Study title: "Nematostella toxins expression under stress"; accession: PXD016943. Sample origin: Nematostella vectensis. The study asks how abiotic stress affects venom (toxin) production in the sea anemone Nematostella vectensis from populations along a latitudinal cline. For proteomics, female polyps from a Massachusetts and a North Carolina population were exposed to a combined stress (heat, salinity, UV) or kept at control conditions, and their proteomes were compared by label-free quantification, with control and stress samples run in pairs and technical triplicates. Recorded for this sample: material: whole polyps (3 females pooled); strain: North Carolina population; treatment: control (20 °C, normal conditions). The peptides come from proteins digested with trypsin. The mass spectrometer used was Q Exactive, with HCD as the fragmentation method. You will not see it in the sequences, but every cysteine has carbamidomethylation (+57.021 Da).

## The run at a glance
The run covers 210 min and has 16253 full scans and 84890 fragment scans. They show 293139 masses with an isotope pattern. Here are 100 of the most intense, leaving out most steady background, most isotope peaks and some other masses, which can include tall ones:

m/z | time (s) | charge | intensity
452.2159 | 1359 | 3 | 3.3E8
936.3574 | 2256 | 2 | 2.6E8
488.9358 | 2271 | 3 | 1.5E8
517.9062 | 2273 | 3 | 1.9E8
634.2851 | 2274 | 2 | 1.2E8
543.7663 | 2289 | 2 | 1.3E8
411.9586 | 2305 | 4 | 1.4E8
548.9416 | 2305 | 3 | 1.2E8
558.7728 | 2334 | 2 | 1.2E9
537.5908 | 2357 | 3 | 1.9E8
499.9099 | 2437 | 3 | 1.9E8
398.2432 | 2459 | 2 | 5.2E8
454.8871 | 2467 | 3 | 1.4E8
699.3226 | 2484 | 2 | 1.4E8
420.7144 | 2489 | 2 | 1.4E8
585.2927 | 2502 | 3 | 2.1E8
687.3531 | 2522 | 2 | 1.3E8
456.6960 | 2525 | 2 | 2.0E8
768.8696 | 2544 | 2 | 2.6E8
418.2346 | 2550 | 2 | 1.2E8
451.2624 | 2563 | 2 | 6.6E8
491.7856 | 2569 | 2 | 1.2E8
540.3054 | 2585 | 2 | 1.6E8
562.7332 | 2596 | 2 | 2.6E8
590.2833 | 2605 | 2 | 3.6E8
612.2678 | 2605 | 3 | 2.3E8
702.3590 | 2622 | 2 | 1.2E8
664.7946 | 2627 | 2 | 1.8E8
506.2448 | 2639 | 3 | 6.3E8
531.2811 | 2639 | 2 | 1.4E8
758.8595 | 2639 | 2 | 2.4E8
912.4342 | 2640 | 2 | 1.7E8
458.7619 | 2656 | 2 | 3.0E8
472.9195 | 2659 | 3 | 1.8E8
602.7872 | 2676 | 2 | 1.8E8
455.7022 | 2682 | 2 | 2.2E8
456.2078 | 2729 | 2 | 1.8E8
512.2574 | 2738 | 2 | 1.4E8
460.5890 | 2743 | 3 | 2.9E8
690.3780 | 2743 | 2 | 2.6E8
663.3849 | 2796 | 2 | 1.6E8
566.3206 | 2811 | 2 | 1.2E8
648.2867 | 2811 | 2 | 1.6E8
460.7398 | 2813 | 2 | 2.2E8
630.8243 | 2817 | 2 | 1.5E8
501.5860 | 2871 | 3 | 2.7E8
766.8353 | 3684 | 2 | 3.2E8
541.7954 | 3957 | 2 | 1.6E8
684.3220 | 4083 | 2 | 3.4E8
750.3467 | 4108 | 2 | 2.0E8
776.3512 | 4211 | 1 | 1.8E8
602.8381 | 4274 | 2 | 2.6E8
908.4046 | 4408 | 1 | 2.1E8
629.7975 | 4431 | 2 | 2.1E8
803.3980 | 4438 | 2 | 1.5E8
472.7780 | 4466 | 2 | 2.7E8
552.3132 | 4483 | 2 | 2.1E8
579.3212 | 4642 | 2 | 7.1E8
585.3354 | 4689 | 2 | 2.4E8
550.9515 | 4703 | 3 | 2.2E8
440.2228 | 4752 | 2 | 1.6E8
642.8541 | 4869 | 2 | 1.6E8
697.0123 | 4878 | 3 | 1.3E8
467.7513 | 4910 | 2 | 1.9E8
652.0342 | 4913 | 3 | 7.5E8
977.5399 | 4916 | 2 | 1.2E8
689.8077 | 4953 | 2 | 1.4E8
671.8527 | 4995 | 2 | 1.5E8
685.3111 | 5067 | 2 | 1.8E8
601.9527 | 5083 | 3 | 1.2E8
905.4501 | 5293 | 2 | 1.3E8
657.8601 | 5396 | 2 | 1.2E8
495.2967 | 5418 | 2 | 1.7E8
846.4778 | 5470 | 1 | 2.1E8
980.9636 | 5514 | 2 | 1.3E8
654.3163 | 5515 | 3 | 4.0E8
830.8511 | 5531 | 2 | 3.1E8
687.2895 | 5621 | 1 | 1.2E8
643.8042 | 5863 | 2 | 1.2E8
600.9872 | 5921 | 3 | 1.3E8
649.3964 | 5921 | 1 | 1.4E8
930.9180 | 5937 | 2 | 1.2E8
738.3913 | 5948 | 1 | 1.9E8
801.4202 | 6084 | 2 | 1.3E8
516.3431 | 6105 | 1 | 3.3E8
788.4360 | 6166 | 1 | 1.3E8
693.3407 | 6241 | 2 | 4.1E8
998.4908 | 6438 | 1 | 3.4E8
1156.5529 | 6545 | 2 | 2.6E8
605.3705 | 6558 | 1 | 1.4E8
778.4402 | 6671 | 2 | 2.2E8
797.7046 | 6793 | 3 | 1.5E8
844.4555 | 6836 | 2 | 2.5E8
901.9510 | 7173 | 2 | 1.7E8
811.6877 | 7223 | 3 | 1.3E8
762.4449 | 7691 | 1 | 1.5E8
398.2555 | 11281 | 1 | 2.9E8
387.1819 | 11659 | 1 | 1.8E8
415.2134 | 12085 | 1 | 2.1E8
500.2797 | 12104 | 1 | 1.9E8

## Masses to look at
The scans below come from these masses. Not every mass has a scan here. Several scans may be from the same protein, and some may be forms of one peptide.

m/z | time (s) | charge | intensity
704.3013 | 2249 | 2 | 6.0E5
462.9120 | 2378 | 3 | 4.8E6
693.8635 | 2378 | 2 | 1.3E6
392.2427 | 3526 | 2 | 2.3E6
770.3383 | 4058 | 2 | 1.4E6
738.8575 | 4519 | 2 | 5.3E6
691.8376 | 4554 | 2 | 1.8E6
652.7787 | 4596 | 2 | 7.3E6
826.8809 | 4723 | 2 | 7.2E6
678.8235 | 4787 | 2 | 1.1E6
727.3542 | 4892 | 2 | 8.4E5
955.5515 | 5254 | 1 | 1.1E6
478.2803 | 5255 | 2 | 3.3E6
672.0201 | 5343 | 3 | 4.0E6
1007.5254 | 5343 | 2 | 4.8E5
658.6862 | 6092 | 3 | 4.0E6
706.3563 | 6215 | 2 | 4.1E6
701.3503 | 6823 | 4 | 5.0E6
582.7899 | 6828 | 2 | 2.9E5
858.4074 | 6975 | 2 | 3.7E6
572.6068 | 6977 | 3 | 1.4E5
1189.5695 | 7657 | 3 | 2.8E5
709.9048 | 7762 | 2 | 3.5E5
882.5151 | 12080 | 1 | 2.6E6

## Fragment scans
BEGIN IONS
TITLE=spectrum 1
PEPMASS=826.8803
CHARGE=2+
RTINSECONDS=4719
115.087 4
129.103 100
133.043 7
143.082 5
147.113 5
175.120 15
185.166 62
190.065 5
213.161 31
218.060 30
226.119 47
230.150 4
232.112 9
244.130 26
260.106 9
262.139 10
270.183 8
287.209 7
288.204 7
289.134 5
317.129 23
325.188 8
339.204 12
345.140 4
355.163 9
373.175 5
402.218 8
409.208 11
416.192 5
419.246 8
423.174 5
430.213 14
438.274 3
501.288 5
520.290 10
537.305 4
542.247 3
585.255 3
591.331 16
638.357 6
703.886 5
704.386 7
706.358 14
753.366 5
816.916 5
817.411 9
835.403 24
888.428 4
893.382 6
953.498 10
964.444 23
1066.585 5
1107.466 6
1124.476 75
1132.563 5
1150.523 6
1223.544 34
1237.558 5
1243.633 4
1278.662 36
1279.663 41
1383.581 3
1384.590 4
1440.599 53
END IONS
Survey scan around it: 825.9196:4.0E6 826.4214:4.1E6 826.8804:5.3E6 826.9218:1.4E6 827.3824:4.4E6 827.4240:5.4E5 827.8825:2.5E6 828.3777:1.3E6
Sequence: IVGCVCEEDATMIR, probability 0.99
Explained peaks:
immonium C(cam): 133.043
y1: 175.120
a2: 185.166
internal-GC-28: 190.065
b2: 213.161
internal-GC: 218.060
internal-CV-28: 232.112
internal-CV: 260.106
b3: 270.183
y2: 288.204
internal-VGC: 317.129
y3-17: 402.218
y3: 419.246
b4: 430.213
y4: 520.290
y5: 591.331
y6: 706.358
y7: 835.403
y8: 964.444
y9: 1124.476
y10: 1223.544
y11: 1383.581
y11 M+1: 1384.590
y12: 1440.599

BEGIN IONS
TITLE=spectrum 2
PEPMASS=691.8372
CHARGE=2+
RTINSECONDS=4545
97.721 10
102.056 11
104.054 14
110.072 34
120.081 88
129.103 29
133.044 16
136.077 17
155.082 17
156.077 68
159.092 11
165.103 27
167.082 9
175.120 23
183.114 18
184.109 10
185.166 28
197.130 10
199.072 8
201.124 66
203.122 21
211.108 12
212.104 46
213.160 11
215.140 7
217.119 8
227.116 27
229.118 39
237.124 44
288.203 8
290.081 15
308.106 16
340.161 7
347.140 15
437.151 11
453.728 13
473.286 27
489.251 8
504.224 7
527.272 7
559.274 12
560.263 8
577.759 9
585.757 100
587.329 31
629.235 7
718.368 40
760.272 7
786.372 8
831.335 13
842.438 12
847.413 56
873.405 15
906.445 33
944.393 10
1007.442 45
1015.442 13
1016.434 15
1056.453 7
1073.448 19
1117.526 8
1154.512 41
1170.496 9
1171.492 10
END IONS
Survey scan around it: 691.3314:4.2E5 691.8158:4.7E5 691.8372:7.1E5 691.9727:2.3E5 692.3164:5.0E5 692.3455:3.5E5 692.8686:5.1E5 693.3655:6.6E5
Sequence: LVPGGGACEMALAH, probability 0.75
Explained peaks:
immonium E: 102.056
immonium M: 104.054
immonium H: 110.072
immonium C(cam): 133.044
y1: 156.077
a2: 185.166
internal-PGG: 212.104
b2: 213.160
y2: 227.116
internal-PGGGA: 340.161
y12(2+): 585.757
y7: 831.335
y10: 1016.434
y11: 1073.448
y12: 1170.496
y12 M+1: 1171.492

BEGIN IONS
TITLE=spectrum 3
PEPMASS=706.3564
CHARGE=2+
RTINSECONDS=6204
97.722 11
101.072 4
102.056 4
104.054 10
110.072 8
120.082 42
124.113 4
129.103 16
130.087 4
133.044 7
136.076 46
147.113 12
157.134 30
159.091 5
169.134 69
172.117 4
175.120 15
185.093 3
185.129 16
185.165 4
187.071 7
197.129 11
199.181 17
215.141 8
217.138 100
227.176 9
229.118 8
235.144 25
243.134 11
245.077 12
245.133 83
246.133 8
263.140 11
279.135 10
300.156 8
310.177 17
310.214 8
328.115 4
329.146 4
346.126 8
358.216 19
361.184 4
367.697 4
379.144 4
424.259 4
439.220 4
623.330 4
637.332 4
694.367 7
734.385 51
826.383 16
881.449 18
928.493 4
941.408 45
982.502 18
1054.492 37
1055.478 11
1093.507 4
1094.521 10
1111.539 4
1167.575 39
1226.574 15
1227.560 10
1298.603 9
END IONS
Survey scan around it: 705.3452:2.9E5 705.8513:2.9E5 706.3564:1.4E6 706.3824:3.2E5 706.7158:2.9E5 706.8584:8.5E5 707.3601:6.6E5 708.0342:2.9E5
Sequence: IMLLDCNLEYK, probability 0.99
Explained peaks:
immonium E: 102.056
immonium M: 104.054
y1-18: 129.103
y1-17: 130.087
immonium C(cam): 133.044
immonium Y: 136.076
y1: 147.113
internal-LL-28: 199.181
internal-LE-28: 215.141
a2: 217.138
internal-LL: 227.176
internal-LD: 229.118
internal-LE: 243.134
b2: 245.133
y2: 310.177
b3: 358.216
y3: 439.220
y6: 826.383
y7: 941.408
y8: 1054.492
y9: 1167.575

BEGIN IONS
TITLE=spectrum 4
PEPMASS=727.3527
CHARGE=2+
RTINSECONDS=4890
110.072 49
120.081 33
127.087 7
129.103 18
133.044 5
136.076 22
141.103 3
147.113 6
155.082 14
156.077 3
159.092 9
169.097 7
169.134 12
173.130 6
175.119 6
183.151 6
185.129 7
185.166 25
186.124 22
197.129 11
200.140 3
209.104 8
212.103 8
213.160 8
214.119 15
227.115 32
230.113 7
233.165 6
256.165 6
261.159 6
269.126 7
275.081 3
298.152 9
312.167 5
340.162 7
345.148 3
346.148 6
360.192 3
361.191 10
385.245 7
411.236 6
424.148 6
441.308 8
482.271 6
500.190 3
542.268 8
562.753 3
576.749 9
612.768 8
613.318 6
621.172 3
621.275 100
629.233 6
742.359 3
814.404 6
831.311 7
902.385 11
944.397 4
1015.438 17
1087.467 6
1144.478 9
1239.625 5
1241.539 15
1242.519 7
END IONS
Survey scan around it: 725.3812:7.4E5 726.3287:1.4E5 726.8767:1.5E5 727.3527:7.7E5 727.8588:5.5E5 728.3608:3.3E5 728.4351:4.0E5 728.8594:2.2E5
Sequence: LVPGGGACEMALAHA, probability 0.99
Explained peaks:
immonium H: 110.072
internal-PG-28: 127.087
immonium C(cam): 133.044
internal-PG: 155.082
internal-VP-28: 169.134
internal-AL: 185.129
a2: 185.166
internal-VP: 197.129
y2-18: 209.104
internal-PGG: 212.103
b2: 213.160
y2: 227.115
internal-ALA: 256.165
internal-PGGG: 269.126
y3: 298.152
internal-PGGGA: 340.162
y4: 411.236
y5: 482.271
internal-PGGGAC: 500.190
y6: 613.318
y13(2+): 621.275
y7: 742.359
y8: 902.385
y11: 1087.467
y12: 1144.478
y13: 1241.539

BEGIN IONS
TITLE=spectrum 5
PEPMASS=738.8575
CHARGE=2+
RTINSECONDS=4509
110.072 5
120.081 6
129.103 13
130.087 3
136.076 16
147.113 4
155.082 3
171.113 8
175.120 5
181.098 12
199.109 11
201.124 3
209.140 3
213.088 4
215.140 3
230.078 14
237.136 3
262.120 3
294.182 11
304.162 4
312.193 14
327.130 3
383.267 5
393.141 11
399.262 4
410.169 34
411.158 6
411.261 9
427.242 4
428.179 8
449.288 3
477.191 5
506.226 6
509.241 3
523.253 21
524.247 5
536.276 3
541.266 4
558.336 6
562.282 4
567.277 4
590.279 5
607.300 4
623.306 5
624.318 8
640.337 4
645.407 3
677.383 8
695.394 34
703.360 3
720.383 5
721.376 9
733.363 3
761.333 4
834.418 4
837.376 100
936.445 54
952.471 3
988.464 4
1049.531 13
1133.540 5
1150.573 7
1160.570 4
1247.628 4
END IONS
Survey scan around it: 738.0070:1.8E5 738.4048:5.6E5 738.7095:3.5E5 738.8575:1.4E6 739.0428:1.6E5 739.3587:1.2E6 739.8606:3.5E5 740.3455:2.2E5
Sequence: DNPTIVPSGYEER, probability 0.99
Explained peaks:
immonium Y: 136.076
internal-PT-28: 171.113
y1: 175.120
internal-PT-18: 181.098
internal-PT: 199.109
internal-TI: 215.140
b2: 230.078
internal-PTI-18: 294.182
y2: 304.162
internal-PTI: 312.193
b3: 327.130
b4-18: 410.169
internal-PTIV: 411.261
b4: 428.179
b5-18: 523.253
b5: 541.266
y10-17(2+): 567.277
b6-17: 623.306
y11(2+): 624.318
b6: 640.337
y7: 837.376
y8: 936.445
y9: 1049.531
y10-17: 1133.540
y10: 1150.573
y11: 1247.628

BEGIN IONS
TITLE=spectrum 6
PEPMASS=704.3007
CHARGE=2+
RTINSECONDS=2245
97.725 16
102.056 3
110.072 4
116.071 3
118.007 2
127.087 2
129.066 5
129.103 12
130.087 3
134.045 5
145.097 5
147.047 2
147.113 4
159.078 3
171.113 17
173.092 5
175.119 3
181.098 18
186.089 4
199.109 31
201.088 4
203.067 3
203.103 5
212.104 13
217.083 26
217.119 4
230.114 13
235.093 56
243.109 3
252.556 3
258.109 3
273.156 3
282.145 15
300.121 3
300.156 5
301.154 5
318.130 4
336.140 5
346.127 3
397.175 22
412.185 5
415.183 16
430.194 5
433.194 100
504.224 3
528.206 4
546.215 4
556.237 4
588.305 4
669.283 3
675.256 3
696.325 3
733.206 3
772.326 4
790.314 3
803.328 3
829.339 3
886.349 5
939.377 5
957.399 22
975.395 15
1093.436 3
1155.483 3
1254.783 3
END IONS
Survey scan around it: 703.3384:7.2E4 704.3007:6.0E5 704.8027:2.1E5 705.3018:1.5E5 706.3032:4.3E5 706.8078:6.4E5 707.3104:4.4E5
Sequence: ATGAEGSESGGAPTTD, probability 0.99
Explained peaks:
immonium E: 102.056
internal-GA: 129.066
y1: 134.045
a2: 145.097
internal-TG: 159.078
internal-PT-28: 171.113
b2: 173.092
internal-PT-18: 181.098
internal-GGA: 186.089
internal-PT: 199.109
internal-AE: 201.088
internal-TT: 203.103
b3-18: 212.104
y2-18: 217.083
b3: 230.114
y2: 235.093
internal-GAE: 258.109
a4: 273.156
internal-PTT-18: 282.145
internal-PTT: 300.156
b4: 301.154
y3-18: 318.130
y3: 336.140
b5-18: 412.185
y4-18: 415.183
b5: 430.194
y4: 433.194
y5: 504.224
b7-18: 556.237
b9: 790.314
b10-18: 829.339
b11-18: 886.349
b12-18: 957.399
b12: 975.395
b14-18: 1155.483

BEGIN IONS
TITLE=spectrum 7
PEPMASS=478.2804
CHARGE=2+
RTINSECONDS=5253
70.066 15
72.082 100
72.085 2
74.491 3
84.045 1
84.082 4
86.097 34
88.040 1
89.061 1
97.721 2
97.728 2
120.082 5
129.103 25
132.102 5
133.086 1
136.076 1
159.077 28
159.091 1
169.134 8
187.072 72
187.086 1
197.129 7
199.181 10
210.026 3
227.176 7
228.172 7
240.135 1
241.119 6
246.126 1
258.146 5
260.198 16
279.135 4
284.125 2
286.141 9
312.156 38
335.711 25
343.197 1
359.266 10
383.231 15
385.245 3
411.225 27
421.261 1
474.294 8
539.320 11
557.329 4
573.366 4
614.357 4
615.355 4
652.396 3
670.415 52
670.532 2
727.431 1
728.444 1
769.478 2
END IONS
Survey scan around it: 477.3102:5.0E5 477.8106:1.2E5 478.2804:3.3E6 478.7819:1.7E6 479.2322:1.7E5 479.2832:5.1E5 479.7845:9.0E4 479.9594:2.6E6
Sequence: DAVPVDVKI, probability 0.99
Explained peaks:
immonium P: 70.066
immonium V: 72.082
immonium K-17: 84.082
immonium L/I: 86.097
a1: 88.040
y1: 132.102
a2: 159.077
internal-VP-28: 169.134
b2: 187.072
internal-VP: 197.129
internal-VK: 228.172
a3: 258.146
y2: 260.198
b3: 286.141
internal-PVD: 312.156
y6(2+): 335.711
internal-DVK: 343.197
y3: 359.266
y7(2+): 385.245
internal-VPVD: 411.225
y4: 474.294
internal-PVDVK: 539.320
y5: 573.366
y6: 670.415
y7: 769.478

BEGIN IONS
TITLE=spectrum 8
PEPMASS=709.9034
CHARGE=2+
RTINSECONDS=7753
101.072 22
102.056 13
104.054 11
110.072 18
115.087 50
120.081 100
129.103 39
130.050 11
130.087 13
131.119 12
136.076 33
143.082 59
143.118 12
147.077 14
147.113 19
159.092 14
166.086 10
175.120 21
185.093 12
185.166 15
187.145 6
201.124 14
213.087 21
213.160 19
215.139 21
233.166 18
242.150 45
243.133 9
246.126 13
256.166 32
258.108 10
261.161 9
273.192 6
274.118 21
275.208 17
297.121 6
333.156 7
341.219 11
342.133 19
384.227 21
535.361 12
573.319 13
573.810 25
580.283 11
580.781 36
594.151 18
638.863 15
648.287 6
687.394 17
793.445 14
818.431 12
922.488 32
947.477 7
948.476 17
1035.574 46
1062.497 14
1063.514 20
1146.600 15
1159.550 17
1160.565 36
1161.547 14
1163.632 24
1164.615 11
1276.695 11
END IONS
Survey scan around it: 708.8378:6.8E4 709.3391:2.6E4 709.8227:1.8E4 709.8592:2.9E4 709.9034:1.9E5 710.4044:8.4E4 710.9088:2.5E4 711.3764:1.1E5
Sequence: [Carbamyl]-VLQLEEEFIKK, probability 0.85
Explained peaks:
immonium Q: 101.072
immonium E: 102.056
a1: 115.087
immonium F: 120.081
y1-18: 129.103
y1-17: 130.087
b1: 143.082
y1: 147.113
internal-LE-28: 215.139
internal-FI-28: 233.166
internal-LQ: 242.150
internal-LE: 243.133
b2: 256.166
internal-FI: 261.161
y2: 275.208
b3: 384.227
y4: 535.361
y9-18(2+): 573.319
y9-17(2+): 573.810
y10(2+): 638.863
y6: 793.445
y7: 922.488
y8: 1035.574
y9-17: 1146.600
y9: 1163.632

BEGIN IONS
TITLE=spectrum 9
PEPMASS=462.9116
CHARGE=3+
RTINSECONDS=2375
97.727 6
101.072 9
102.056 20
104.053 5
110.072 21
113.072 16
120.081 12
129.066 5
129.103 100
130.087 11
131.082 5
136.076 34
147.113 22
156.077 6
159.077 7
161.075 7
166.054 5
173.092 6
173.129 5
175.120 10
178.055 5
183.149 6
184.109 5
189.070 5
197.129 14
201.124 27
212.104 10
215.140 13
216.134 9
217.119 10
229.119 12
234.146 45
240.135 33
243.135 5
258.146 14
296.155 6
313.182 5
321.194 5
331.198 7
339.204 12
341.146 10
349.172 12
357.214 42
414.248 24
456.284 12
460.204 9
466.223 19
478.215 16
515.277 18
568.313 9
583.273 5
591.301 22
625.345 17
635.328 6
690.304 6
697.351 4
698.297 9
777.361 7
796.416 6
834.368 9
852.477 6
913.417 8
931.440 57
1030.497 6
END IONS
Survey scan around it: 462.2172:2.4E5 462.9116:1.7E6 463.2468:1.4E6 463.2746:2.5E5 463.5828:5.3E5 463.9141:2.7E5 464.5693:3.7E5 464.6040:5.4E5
Sequence: VEKVPGGEIEDSK, probability 0.99
Explained peaks:
immonium E: 102.056
y1-18: 129.103
y1-17: 130.087
y1: 147.113
internal-VP: 197.129
a2: 201.124
internal-PGG: 212.104
internal-EI-28: 215.140
y2-18: 216.134
y2-17: 217.119
b2: 229.119
y2: 234.146
internal-EK-18: 240.135
internal-EI: 243.135
internal-EK: 258.146
y5(2+): 296.155
b3-18: 339.204
internal-PGGE: 341.146
y3: 349.172
b3: 357.214
b4: 456.284
y4-18: 460.204
y9(2+): 466.223
y4: 478.215
internal-PGGEIE: 583.273
y5: 591.301
y12-18(2+): 635.328
y7: 777.361
b8: 796.416
y9: 931.440
y10: 1030.497

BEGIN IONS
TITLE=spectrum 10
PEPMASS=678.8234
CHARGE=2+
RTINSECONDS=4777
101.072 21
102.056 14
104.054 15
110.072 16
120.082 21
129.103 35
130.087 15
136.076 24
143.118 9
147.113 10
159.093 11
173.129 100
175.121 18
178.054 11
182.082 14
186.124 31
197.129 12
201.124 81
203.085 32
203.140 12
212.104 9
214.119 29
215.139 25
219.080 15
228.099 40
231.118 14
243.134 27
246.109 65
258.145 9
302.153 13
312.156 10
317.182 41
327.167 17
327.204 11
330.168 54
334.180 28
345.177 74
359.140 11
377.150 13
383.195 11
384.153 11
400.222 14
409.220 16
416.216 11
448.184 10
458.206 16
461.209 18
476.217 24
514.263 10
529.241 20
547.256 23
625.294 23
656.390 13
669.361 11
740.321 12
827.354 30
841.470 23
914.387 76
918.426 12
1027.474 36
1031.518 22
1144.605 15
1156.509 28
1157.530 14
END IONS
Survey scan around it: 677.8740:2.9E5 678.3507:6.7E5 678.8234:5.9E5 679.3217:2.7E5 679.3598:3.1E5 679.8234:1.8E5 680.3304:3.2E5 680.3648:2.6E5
Sequence: SLELSSDTDFSR, probability 0.99
Explained peaks:
immonium E: 102.056
immonium F: 120.082
a2: 173.129
y1: 175.121
b2: 201.124
b3-18: 312.156
b3: 330.168
y3: 409.220
y5: 625.294
y6: 740.321
y7: 827.354
y8: 914.387
y9: 1027.474
y10: 1156.509

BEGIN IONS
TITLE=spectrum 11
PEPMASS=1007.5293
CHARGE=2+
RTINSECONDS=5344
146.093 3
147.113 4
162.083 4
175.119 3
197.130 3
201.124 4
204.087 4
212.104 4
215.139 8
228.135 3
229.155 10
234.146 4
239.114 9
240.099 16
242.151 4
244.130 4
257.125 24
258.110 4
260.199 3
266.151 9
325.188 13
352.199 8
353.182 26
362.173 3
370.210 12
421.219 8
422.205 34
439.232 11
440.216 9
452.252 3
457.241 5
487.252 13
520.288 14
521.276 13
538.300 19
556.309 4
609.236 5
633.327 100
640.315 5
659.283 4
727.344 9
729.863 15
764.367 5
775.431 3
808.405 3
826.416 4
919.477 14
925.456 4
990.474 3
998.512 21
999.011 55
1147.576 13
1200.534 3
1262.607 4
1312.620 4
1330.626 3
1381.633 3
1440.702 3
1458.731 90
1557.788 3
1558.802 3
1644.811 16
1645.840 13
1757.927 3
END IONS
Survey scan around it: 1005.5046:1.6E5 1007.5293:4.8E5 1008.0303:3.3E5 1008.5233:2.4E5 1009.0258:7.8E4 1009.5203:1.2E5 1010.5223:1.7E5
Sequence: QQISVPVDIDNREEMLK, probability 0.99
Explained peaks:
y1: 147.113
internal-VP: 197.130
internal-IS: 201.124
b2-18: 239.114
b2-17: 240.099
internal-QI: 242.151
b2: 257.125
y2: 260.199
b3-18: 352.199
b3-17: 353.182
b3: 370.210
b4-18: 439.232
b4-17: 440.216
b4: 457.241
y4: 520.288
b5-18: 538.300
b5: 556.309
y12(2+): 729.863
y7: 919.477
b16-18(2+): 925.456
p-18(2+): 998.512
p-17(2+): 999.011
y9: 1147.576
y10: 1262.607
y12-18: 1440.702
y12: 1458.731
y13: 1557.788
y13 M+1: 1558.802
y14: 1644.811
y15: 1757.927

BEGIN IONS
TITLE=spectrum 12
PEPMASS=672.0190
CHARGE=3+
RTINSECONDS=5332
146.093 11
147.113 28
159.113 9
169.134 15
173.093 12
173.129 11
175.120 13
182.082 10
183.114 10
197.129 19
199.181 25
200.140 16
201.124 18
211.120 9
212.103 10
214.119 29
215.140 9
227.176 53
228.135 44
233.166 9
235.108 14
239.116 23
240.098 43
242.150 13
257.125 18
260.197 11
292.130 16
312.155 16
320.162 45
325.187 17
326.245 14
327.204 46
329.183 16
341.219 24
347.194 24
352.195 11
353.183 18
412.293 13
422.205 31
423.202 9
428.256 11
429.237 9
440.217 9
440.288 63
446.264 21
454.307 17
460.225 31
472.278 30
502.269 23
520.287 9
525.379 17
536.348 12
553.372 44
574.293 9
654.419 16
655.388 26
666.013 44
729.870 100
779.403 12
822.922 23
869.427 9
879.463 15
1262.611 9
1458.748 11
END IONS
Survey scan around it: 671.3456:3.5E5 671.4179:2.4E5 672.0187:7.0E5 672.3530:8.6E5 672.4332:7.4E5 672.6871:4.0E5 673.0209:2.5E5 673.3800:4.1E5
The same neutral mass as scan 11, in a different charge state and at about the same time. The peaks in common include that scan's b2, y1, y2, y4, y10, y12 and y12(2+).
Sequence: QQISVPVDIDNREEMLK, probability 0.98
Explained peaks:
y1: 147.113
b2-18: 239.116
b2-17: 240.098
b2: 257.125
y2: 260.197
internal-PVD: 312.155
internal-QIS: 329.183
b3-18: 352.195
b3-17: 353.183
b4-17: 440.217
y4-18: 502.269
y4: 520.287
y9(2+): 574.293
p-18(3+): 666.013
y12(2+): 729.870
y13(2+): 779.403
y14(2+): 822.922
y15(2+): 879.463
y10: 1262.611
y12: 1458.748

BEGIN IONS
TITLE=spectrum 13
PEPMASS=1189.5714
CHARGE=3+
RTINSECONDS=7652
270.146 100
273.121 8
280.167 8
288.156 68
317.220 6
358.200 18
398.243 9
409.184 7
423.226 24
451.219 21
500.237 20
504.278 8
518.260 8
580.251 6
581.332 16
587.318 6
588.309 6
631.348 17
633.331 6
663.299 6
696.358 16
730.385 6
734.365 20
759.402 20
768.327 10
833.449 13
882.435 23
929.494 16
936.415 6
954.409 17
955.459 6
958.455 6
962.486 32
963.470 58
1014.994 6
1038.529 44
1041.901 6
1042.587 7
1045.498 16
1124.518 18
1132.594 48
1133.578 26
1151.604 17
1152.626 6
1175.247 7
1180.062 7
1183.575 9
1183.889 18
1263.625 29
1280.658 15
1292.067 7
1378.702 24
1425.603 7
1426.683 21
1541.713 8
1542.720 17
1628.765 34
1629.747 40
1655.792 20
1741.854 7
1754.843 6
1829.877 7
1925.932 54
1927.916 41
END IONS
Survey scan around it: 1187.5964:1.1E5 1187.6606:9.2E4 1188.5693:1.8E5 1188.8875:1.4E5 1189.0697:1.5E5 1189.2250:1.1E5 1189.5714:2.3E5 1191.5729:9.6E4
Sequence: HAAEGNTSWGIDGESGQIVDMQELGVWDTYAVK picked at isotope +3, probability 0.60; alternatively HAAEGNTSWGIDGESGQIVDMQ[Deamidated]ELGVWDTYAVK picked at isotope +2, probability 0.30
Either deamidation, or the instrument picked a heavier isotope.
Explained peaks (best match):
internal-GNT: 273.121
y3: 317.220
internal-GQIV: 398.243
b4: 409.184
b6: 580.251
y5: 581.332
y6: 696.358
b8: 768.327
y7: 882.435
b9: 954.409
y9: 1038.529
b11: 1124.518
y10: 1151.604
y11-17: 1263.625
y11: 1280.658
b25(2+): 1292.067
b14: 1425.603

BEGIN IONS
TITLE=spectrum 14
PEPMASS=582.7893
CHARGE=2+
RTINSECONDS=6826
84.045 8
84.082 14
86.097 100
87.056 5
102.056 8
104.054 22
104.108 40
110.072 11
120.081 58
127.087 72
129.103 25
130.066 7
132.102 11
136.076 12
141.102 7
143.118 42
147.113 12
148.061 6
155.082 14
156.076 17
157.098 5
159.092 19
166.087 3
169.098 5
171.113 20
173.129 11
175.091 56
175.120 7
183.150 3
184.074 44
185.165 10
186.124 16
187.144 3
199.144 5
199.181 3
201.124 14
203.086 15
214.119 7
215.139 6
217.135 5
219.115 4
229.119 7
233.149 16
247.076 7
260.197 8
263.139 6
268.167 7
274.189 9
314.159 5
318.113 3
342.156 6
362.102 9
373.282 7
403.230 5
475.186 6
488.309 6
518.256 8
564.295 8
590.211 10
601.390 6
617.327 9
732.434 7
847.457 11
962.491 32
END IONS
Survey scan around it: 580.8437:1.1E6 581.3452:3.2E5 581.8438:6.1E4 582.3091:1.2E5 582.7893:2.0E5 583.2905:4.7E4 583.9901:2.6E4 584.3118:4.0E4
Sequence: AMDDMIDILK, probability 0.99
Explained peaks:
immonium K-17: 84.082
immonium L/I: 86.097
immonium M: 104.054
y1-18: 129.103
y1: 147.113
a2: 175.091
b2: 203.086
y2: 260.197
b3: 318.113
internal-MDD: 362.102
y3: 373.282
internal-DDMI: 475.186
y4: 488.309
y5: 601.390
y6: 732.434
y7: 847.457
y8: 962.491

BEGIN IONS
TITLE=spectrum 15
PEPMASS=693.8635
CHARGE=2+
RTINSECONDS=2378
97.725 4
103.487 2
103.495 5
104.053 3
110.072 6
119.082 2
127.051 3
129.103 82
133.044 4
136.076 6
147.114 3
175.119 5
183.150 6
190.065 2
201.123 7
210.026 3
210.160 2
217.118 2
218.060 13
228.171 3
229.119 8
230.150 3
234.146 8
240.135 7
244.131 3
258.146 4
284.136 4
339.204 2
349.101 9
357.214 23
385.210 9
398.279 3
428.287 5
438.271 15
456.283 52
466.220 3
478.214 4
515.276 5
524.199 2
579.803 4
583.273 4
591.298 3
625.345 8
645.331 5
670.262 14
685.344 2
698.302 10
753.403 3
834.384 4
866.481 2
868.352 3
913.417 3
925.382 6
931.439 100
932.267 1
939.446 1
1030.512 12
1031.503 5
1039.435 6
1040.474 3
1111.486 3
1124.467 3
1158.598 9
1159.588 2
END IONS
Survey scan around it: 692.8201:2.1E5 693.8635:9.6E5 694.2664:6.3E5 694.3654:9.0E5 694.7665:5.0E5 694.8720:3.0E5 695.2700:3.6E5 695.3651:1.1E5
Same neutral mass as scan 9, at another charge and at about the same time. Shared peaks include that scan's b4, y1, y2, y4, y5, y9, y9(2+) and y10.
Sequence: VEKVPGGEIEDSK, probability 0.99
Explained peaks:
y1-18: 129.103
y1: 147.114
a2: 201.123
y2-17: 217.118
internal-KV: 228.171
b2: 229.119
internal-EK-28: 230.150
y2: 234.146
internal-EK-18: 240.135
internal-EK: 258.146
b3-18: 339.204
b3: 357.214
a4: 428.287
b4-18: 438.271
b4: 456.283
y9(2+): 466.220
y4: 478.214
y11(2+): 579.803
internal-PGGEIE: 583.273
y5: 591.298
p-17(2+): 685.344
y8: 834.384
y9-18: 913.417
y9: 931.439
y10: 1030.512
y11: 1158.598

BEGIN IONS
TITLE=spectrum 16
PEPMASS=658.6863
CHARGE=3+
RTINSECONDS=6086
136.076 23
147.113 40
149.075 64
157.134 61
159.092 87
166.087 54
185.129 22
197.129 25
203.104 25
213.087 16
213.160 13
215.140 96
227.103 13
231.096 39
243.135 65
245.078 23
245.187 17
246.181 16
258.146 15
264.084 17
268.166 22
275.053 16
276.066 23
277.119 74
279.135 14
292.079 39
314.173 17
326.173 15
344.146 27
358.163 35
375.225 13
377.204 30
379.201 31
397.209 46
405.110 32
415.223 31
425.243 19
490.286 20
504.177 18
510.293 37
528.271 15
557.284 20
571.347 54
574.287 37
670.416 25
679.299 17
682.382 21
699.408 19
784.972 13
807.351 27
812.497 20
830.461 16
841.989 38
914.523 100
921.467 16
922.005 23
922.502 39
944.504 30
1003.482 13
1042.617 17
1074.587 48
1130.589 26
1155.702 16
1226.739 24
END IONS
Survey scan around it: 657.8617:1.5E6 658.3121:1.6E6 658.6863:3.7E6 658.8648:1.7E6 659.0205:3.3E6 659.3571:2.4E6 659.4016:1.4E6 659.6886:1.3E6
Sequence: MCDEVIALKPDLVITEK, probability 0.99
Explained peaks:
y1: 147.113
y2-18: 258.146
a2: 264.084
b2: 292.079
internal-PDL: 326.173
internal-DEV: 344.146
y3: 377.204
internal-CDE: 405.110
internal-PDLV: 425.243
y4: 490.286
internal-CDEV: 504.177
y5-18: 571.347
y12(2+): 670.416
y15(2+): 841.989
y8: 914.523
y16(2+): 922.005
y16(2+) M+1: 922.502
y9: 1042.617
y10: 1155.702
y11: 1226.739
Another precursor seems to contribute: LEDFIQPVLDK, 2+, precursor 658.86. Ions: b2 243.135, b3 358.163, y3 375.225, y6 699.408, y9 1074.587

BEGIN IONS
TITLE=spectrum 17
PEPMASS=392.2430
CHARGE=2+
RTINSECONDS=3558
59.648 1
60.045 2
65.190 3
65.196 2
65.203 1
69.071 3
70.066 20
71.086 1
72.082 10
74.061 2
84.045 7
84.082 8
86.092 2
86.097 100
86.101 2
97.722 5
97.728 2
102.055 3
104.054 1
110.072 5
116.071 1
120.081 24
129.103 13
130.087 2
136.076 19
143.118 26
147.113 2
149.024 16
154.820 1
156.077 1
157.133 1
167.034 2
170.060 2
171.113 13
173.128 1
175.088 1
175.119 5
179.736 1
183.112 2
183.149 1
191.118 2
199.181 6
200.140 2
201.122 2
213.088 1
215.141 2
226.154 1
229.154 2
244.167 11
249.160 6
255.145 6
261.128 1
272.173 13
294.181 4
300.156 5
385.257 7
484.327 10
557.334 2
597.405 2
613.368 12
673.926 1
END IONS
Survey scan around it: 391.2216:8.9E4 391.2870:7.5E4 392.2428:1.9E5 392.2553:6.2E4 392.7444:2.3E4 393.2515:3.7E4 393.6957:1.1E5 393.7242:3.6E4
Sequence: GLEVIPR, probability 0.95
Explained peaks:
immonium P: 70.066
immonium V: 72.082
immonium E-18: 84.045
immonium L/I: 86.097
immonium E: 102.055
a2: 143.118
b2: 171.113
y1: 175.119
y2-17: 255.145
y2: 272.173
b3: 300.156
y3: 385.257
y4: 484.327
y5: 613.368

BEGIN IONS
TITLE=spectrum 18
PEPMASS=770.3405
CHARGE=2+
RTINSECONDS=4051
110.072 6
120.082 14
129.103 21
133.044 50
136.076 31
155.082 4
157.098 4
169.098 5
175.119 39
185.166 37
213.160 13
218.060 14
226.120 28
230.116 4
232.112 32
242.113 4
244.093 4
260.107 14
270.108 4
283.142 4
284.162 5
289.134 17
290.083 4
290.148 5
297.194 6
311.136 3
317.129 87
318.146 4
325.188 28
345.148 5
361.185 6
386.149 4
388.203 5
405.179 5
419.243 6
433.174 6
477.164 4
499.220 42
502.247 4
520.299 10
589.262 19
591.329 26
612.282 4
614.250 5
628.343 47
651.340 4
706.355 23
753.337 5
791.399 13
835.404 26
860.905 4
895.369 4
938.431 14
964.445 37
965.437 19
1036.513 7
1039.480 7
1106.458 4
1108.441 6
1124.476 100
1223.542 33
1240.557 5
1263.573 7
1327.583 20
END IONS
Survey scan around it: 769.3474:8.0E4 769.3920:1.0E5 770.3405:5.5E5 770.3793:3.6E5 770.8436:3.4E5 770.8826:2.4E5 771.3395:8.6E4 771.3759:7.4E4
Compared with scan 1, this peptide measures about 113.08 Da lighter. Shared peaks include scan 1's y3, y4, y5, y6, y7, y8, y9 and y10. Moved by the same mass: scan 1's b3 to 157.098 (b2 here), b4 to 317.129 (b3 here).
Sequence: VGCVCEEDATMIR, probability 0.99
Explained peaks:
a2: 129.103
immonium C(cam): 133.044
b2: 157.098
y1: 175.119
internal-GC: 218.060
internal-CV-28: 232.112
internal-CV: 260.107
a3: 289.134
internal-CE: 290.083
b3: 317.129
y3: 419.243
internal-GCVC: 477.164
y4: 520.299
y5: 591.329
y10(2+): 612.282
y6: 706.355
y7: 835.404
y8: 964.445
y9-18: 1106.458
y9: 1124.476
y10: 1223.542

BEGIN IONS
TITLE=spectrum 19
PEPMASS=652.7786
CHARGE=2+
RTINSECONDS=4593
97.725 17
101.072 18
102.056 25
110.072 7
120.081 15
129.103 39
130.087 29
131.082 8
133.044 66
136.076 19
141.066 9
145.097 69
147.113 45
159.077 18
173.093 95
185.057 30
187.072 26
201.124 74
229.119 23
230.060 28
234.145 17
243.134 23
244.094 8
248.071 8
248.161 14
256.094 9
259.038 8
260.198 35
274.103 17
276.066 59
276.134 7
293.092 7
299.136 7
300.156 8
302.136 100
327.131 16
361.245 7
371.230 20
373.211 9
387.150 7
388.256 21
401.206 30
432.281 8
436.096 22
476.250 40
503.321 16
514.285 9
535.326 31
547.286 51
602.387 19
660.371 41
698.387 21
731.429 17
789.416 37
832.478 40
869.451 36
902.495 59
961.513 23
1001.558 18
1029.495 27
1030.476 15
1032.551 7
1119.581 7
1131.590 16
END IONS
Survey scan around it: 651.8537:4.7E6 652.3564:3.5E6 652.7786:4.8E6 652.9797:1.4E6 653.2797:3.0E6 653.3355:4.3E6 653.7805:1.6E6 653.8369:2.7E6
Sequence: CDCGNYFQLK, probability 0.99
Explained peaks:
immonium Q: 101.072
immonium F: 120.081
y1-18: 129.103
y1-17: 130.087
a1: 133.044
immonium Y: 136.076
y1: 147.113
a2: 248.071
y2: 260.198
b2: 276.066
y3-17: 371.230
y3: 388.256
b3: 436.096
y4: 535.326
y5: 698.387
y7: 869.451
y8: 1029.495

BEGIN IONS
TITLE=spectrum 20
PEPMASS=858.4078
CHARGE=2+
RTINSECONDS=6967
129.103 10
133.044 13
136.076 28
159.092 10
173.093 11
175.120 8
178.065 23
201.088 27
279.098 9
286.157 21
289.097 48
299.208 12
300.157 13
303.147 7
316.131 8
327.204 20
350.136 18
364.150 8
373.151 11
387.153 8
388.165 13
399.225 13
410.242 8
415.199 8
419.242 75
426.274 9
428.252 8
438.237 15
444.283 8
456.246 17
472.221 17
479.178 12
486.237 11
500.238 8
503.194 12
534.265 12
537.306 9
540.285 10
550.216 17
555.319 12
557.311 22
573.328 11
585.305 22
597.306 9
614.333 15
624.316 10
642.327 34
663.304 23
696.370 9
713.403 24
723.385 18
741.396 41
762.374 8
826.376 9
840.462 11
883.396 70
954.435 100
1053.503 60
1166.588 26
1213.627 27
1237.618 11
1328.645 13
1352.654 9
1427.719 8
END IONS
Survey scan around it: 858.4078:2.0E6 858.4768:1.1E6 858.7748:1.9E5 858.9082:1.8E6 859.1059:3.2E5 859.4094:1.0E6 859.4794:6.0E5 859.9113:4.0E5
Sequence: AEYDALVAGYEDPFR, probability 0.99
Explained peaks:
immonium Y: 136.076
a2: 173.093
y1: 175.120
b2: 201.088
internal-YD: 279.098
internal-DAL: 300.157
internal-YDA: 350.136
b3: 364.150
internal-DALV: 399.225
y3: 419.242
b4: 479.178
y4: 534.265
b5: 550.216
b6: 663.304
b7: 762.374
y6: 826.376
y7: 883.396
y8: 954.435
y10: 1166.588
y11: 1237.618
y12: 1352.654

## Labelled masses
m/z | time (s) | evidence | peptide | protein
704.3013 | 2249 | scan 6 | ATGAEGSESGGAPTTD | T-complex protein 1 subunit gamma (A7SLL4)
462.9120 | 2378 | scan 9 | VEKVPGGEIEDSK | T-complex protein 1 subunit gamma (A7SLL4)
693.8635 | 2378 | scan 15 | VEKVPGGEIEDSK | T-complex protein 1 subunit gamma (A7SLL4)
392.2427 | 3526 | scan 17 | GLEVIPR | T-complex protein 1 subunit gamma (A7SLL4)
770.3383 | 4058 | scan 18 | VGCVCEEDATMIR | Cytochrome c oxidase subunit 5B, mitochondrial (A7SG22)
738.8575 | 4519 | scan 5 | DNPTIVPSGYEER | Cytochrome c oxidase subunit 5B, mitochondrial (A7SG22)
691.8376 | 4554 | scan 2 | LVPGGGACEMALAH (uncertain) | T-complex protein 1 subunit gamma (A7SLL4), if the peptide is right
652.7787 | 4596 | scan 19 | CDCGNYFQLK | Cytochrome c oxidase subunit 5B, mitochondrial (A7SG22)
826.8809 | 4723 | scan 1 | IVGCVCEEDATMIR | Cytochrome c oxidase subunit 5B, mitochondrial (A7SG22)
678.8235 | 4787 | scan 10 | SLELSSDTDFSR | T-complex protein 1 subunit gamma (A7SLL4)
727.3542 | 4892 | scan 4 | LVPGGGACEMALAHA | T-complex protein 1 subunit gamma (A7SLL4)
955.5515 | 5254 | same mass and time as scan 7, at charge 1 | DAVPVDVKI | Cytochrome c oxidase subunit 5B, mitochondrial (A7SG22)
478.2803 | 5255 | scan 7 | DAVPVDVKI | Cytochrome c oxidase subunit 5B, mitochondrial (A7SG22)
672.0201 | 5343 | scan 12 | QQISVPVDIDNREEMLK | T-complex protein 1 subunit gamma (A7SLL4)
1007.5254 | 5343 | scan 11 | QQISVPVDIDNREEMLK | T-complex protein 1 subunit gamma (A7SLL4)
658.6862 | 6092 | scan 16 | MCDEVIALKPDLVITEK | T-complex protein 1 subunit gamma (A7SLL4)
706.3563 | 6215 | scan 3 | IMLLDCNLEYK | T-complex protein 1 subunit gamma (A7SLL4)
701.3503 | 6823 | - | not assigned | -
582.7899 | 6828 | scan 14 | AMDDMIDILK | T-complex protein 1 subunit gamma (A7SLL4)
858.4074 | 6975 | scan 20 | AEYDALVAGYEDPFR | Cytochrome c oxidase subunit 5B, mitochondrial (A7SG22)
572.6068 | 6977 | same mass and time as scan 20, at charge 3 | AEYDALVAGYEDPFR | Cytochrome c oxidase subunit 5B, mitochondrial (A7SG22)
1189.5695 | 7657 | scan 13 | HAAEGNTSWGIDGESGQIVDMQELGVWDTYAVK picked at isotope +3 (uncertain) | T-complex protein 1 subunit gamma (A7SLL4)
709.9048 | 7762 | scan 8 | [Carbamyl]-VLQLEEEFIKK | T-complex protein 1 subunit gamma (A7SLL4)
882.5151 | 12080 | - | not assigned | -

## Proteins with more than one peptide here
- Scans 1, 5, 7, 18, 19 and 20: 6 peptides of Cytochrome c oxidase subunit 5B, mitochondrial (NEMVEDRAFT_v1g116927, A7SG22). These scans cover residues 9-23, 35-61 and 73-91 of its 91 residues.
- Scans 3, 4, 6, 8, 9, 10, 11, 12, 13, 14, 15, 16 and 17: 11 peptides of T-complex protein 1 subunit gamma (NEMVEDRAFT_v1g237354, A7SLL4). These scans cover residues 125-151, 198-210, 235-245, 252-291, 404-418, 440-446, 467-499 and 526-541 of its 541 residues. Scan 2 may belong here too.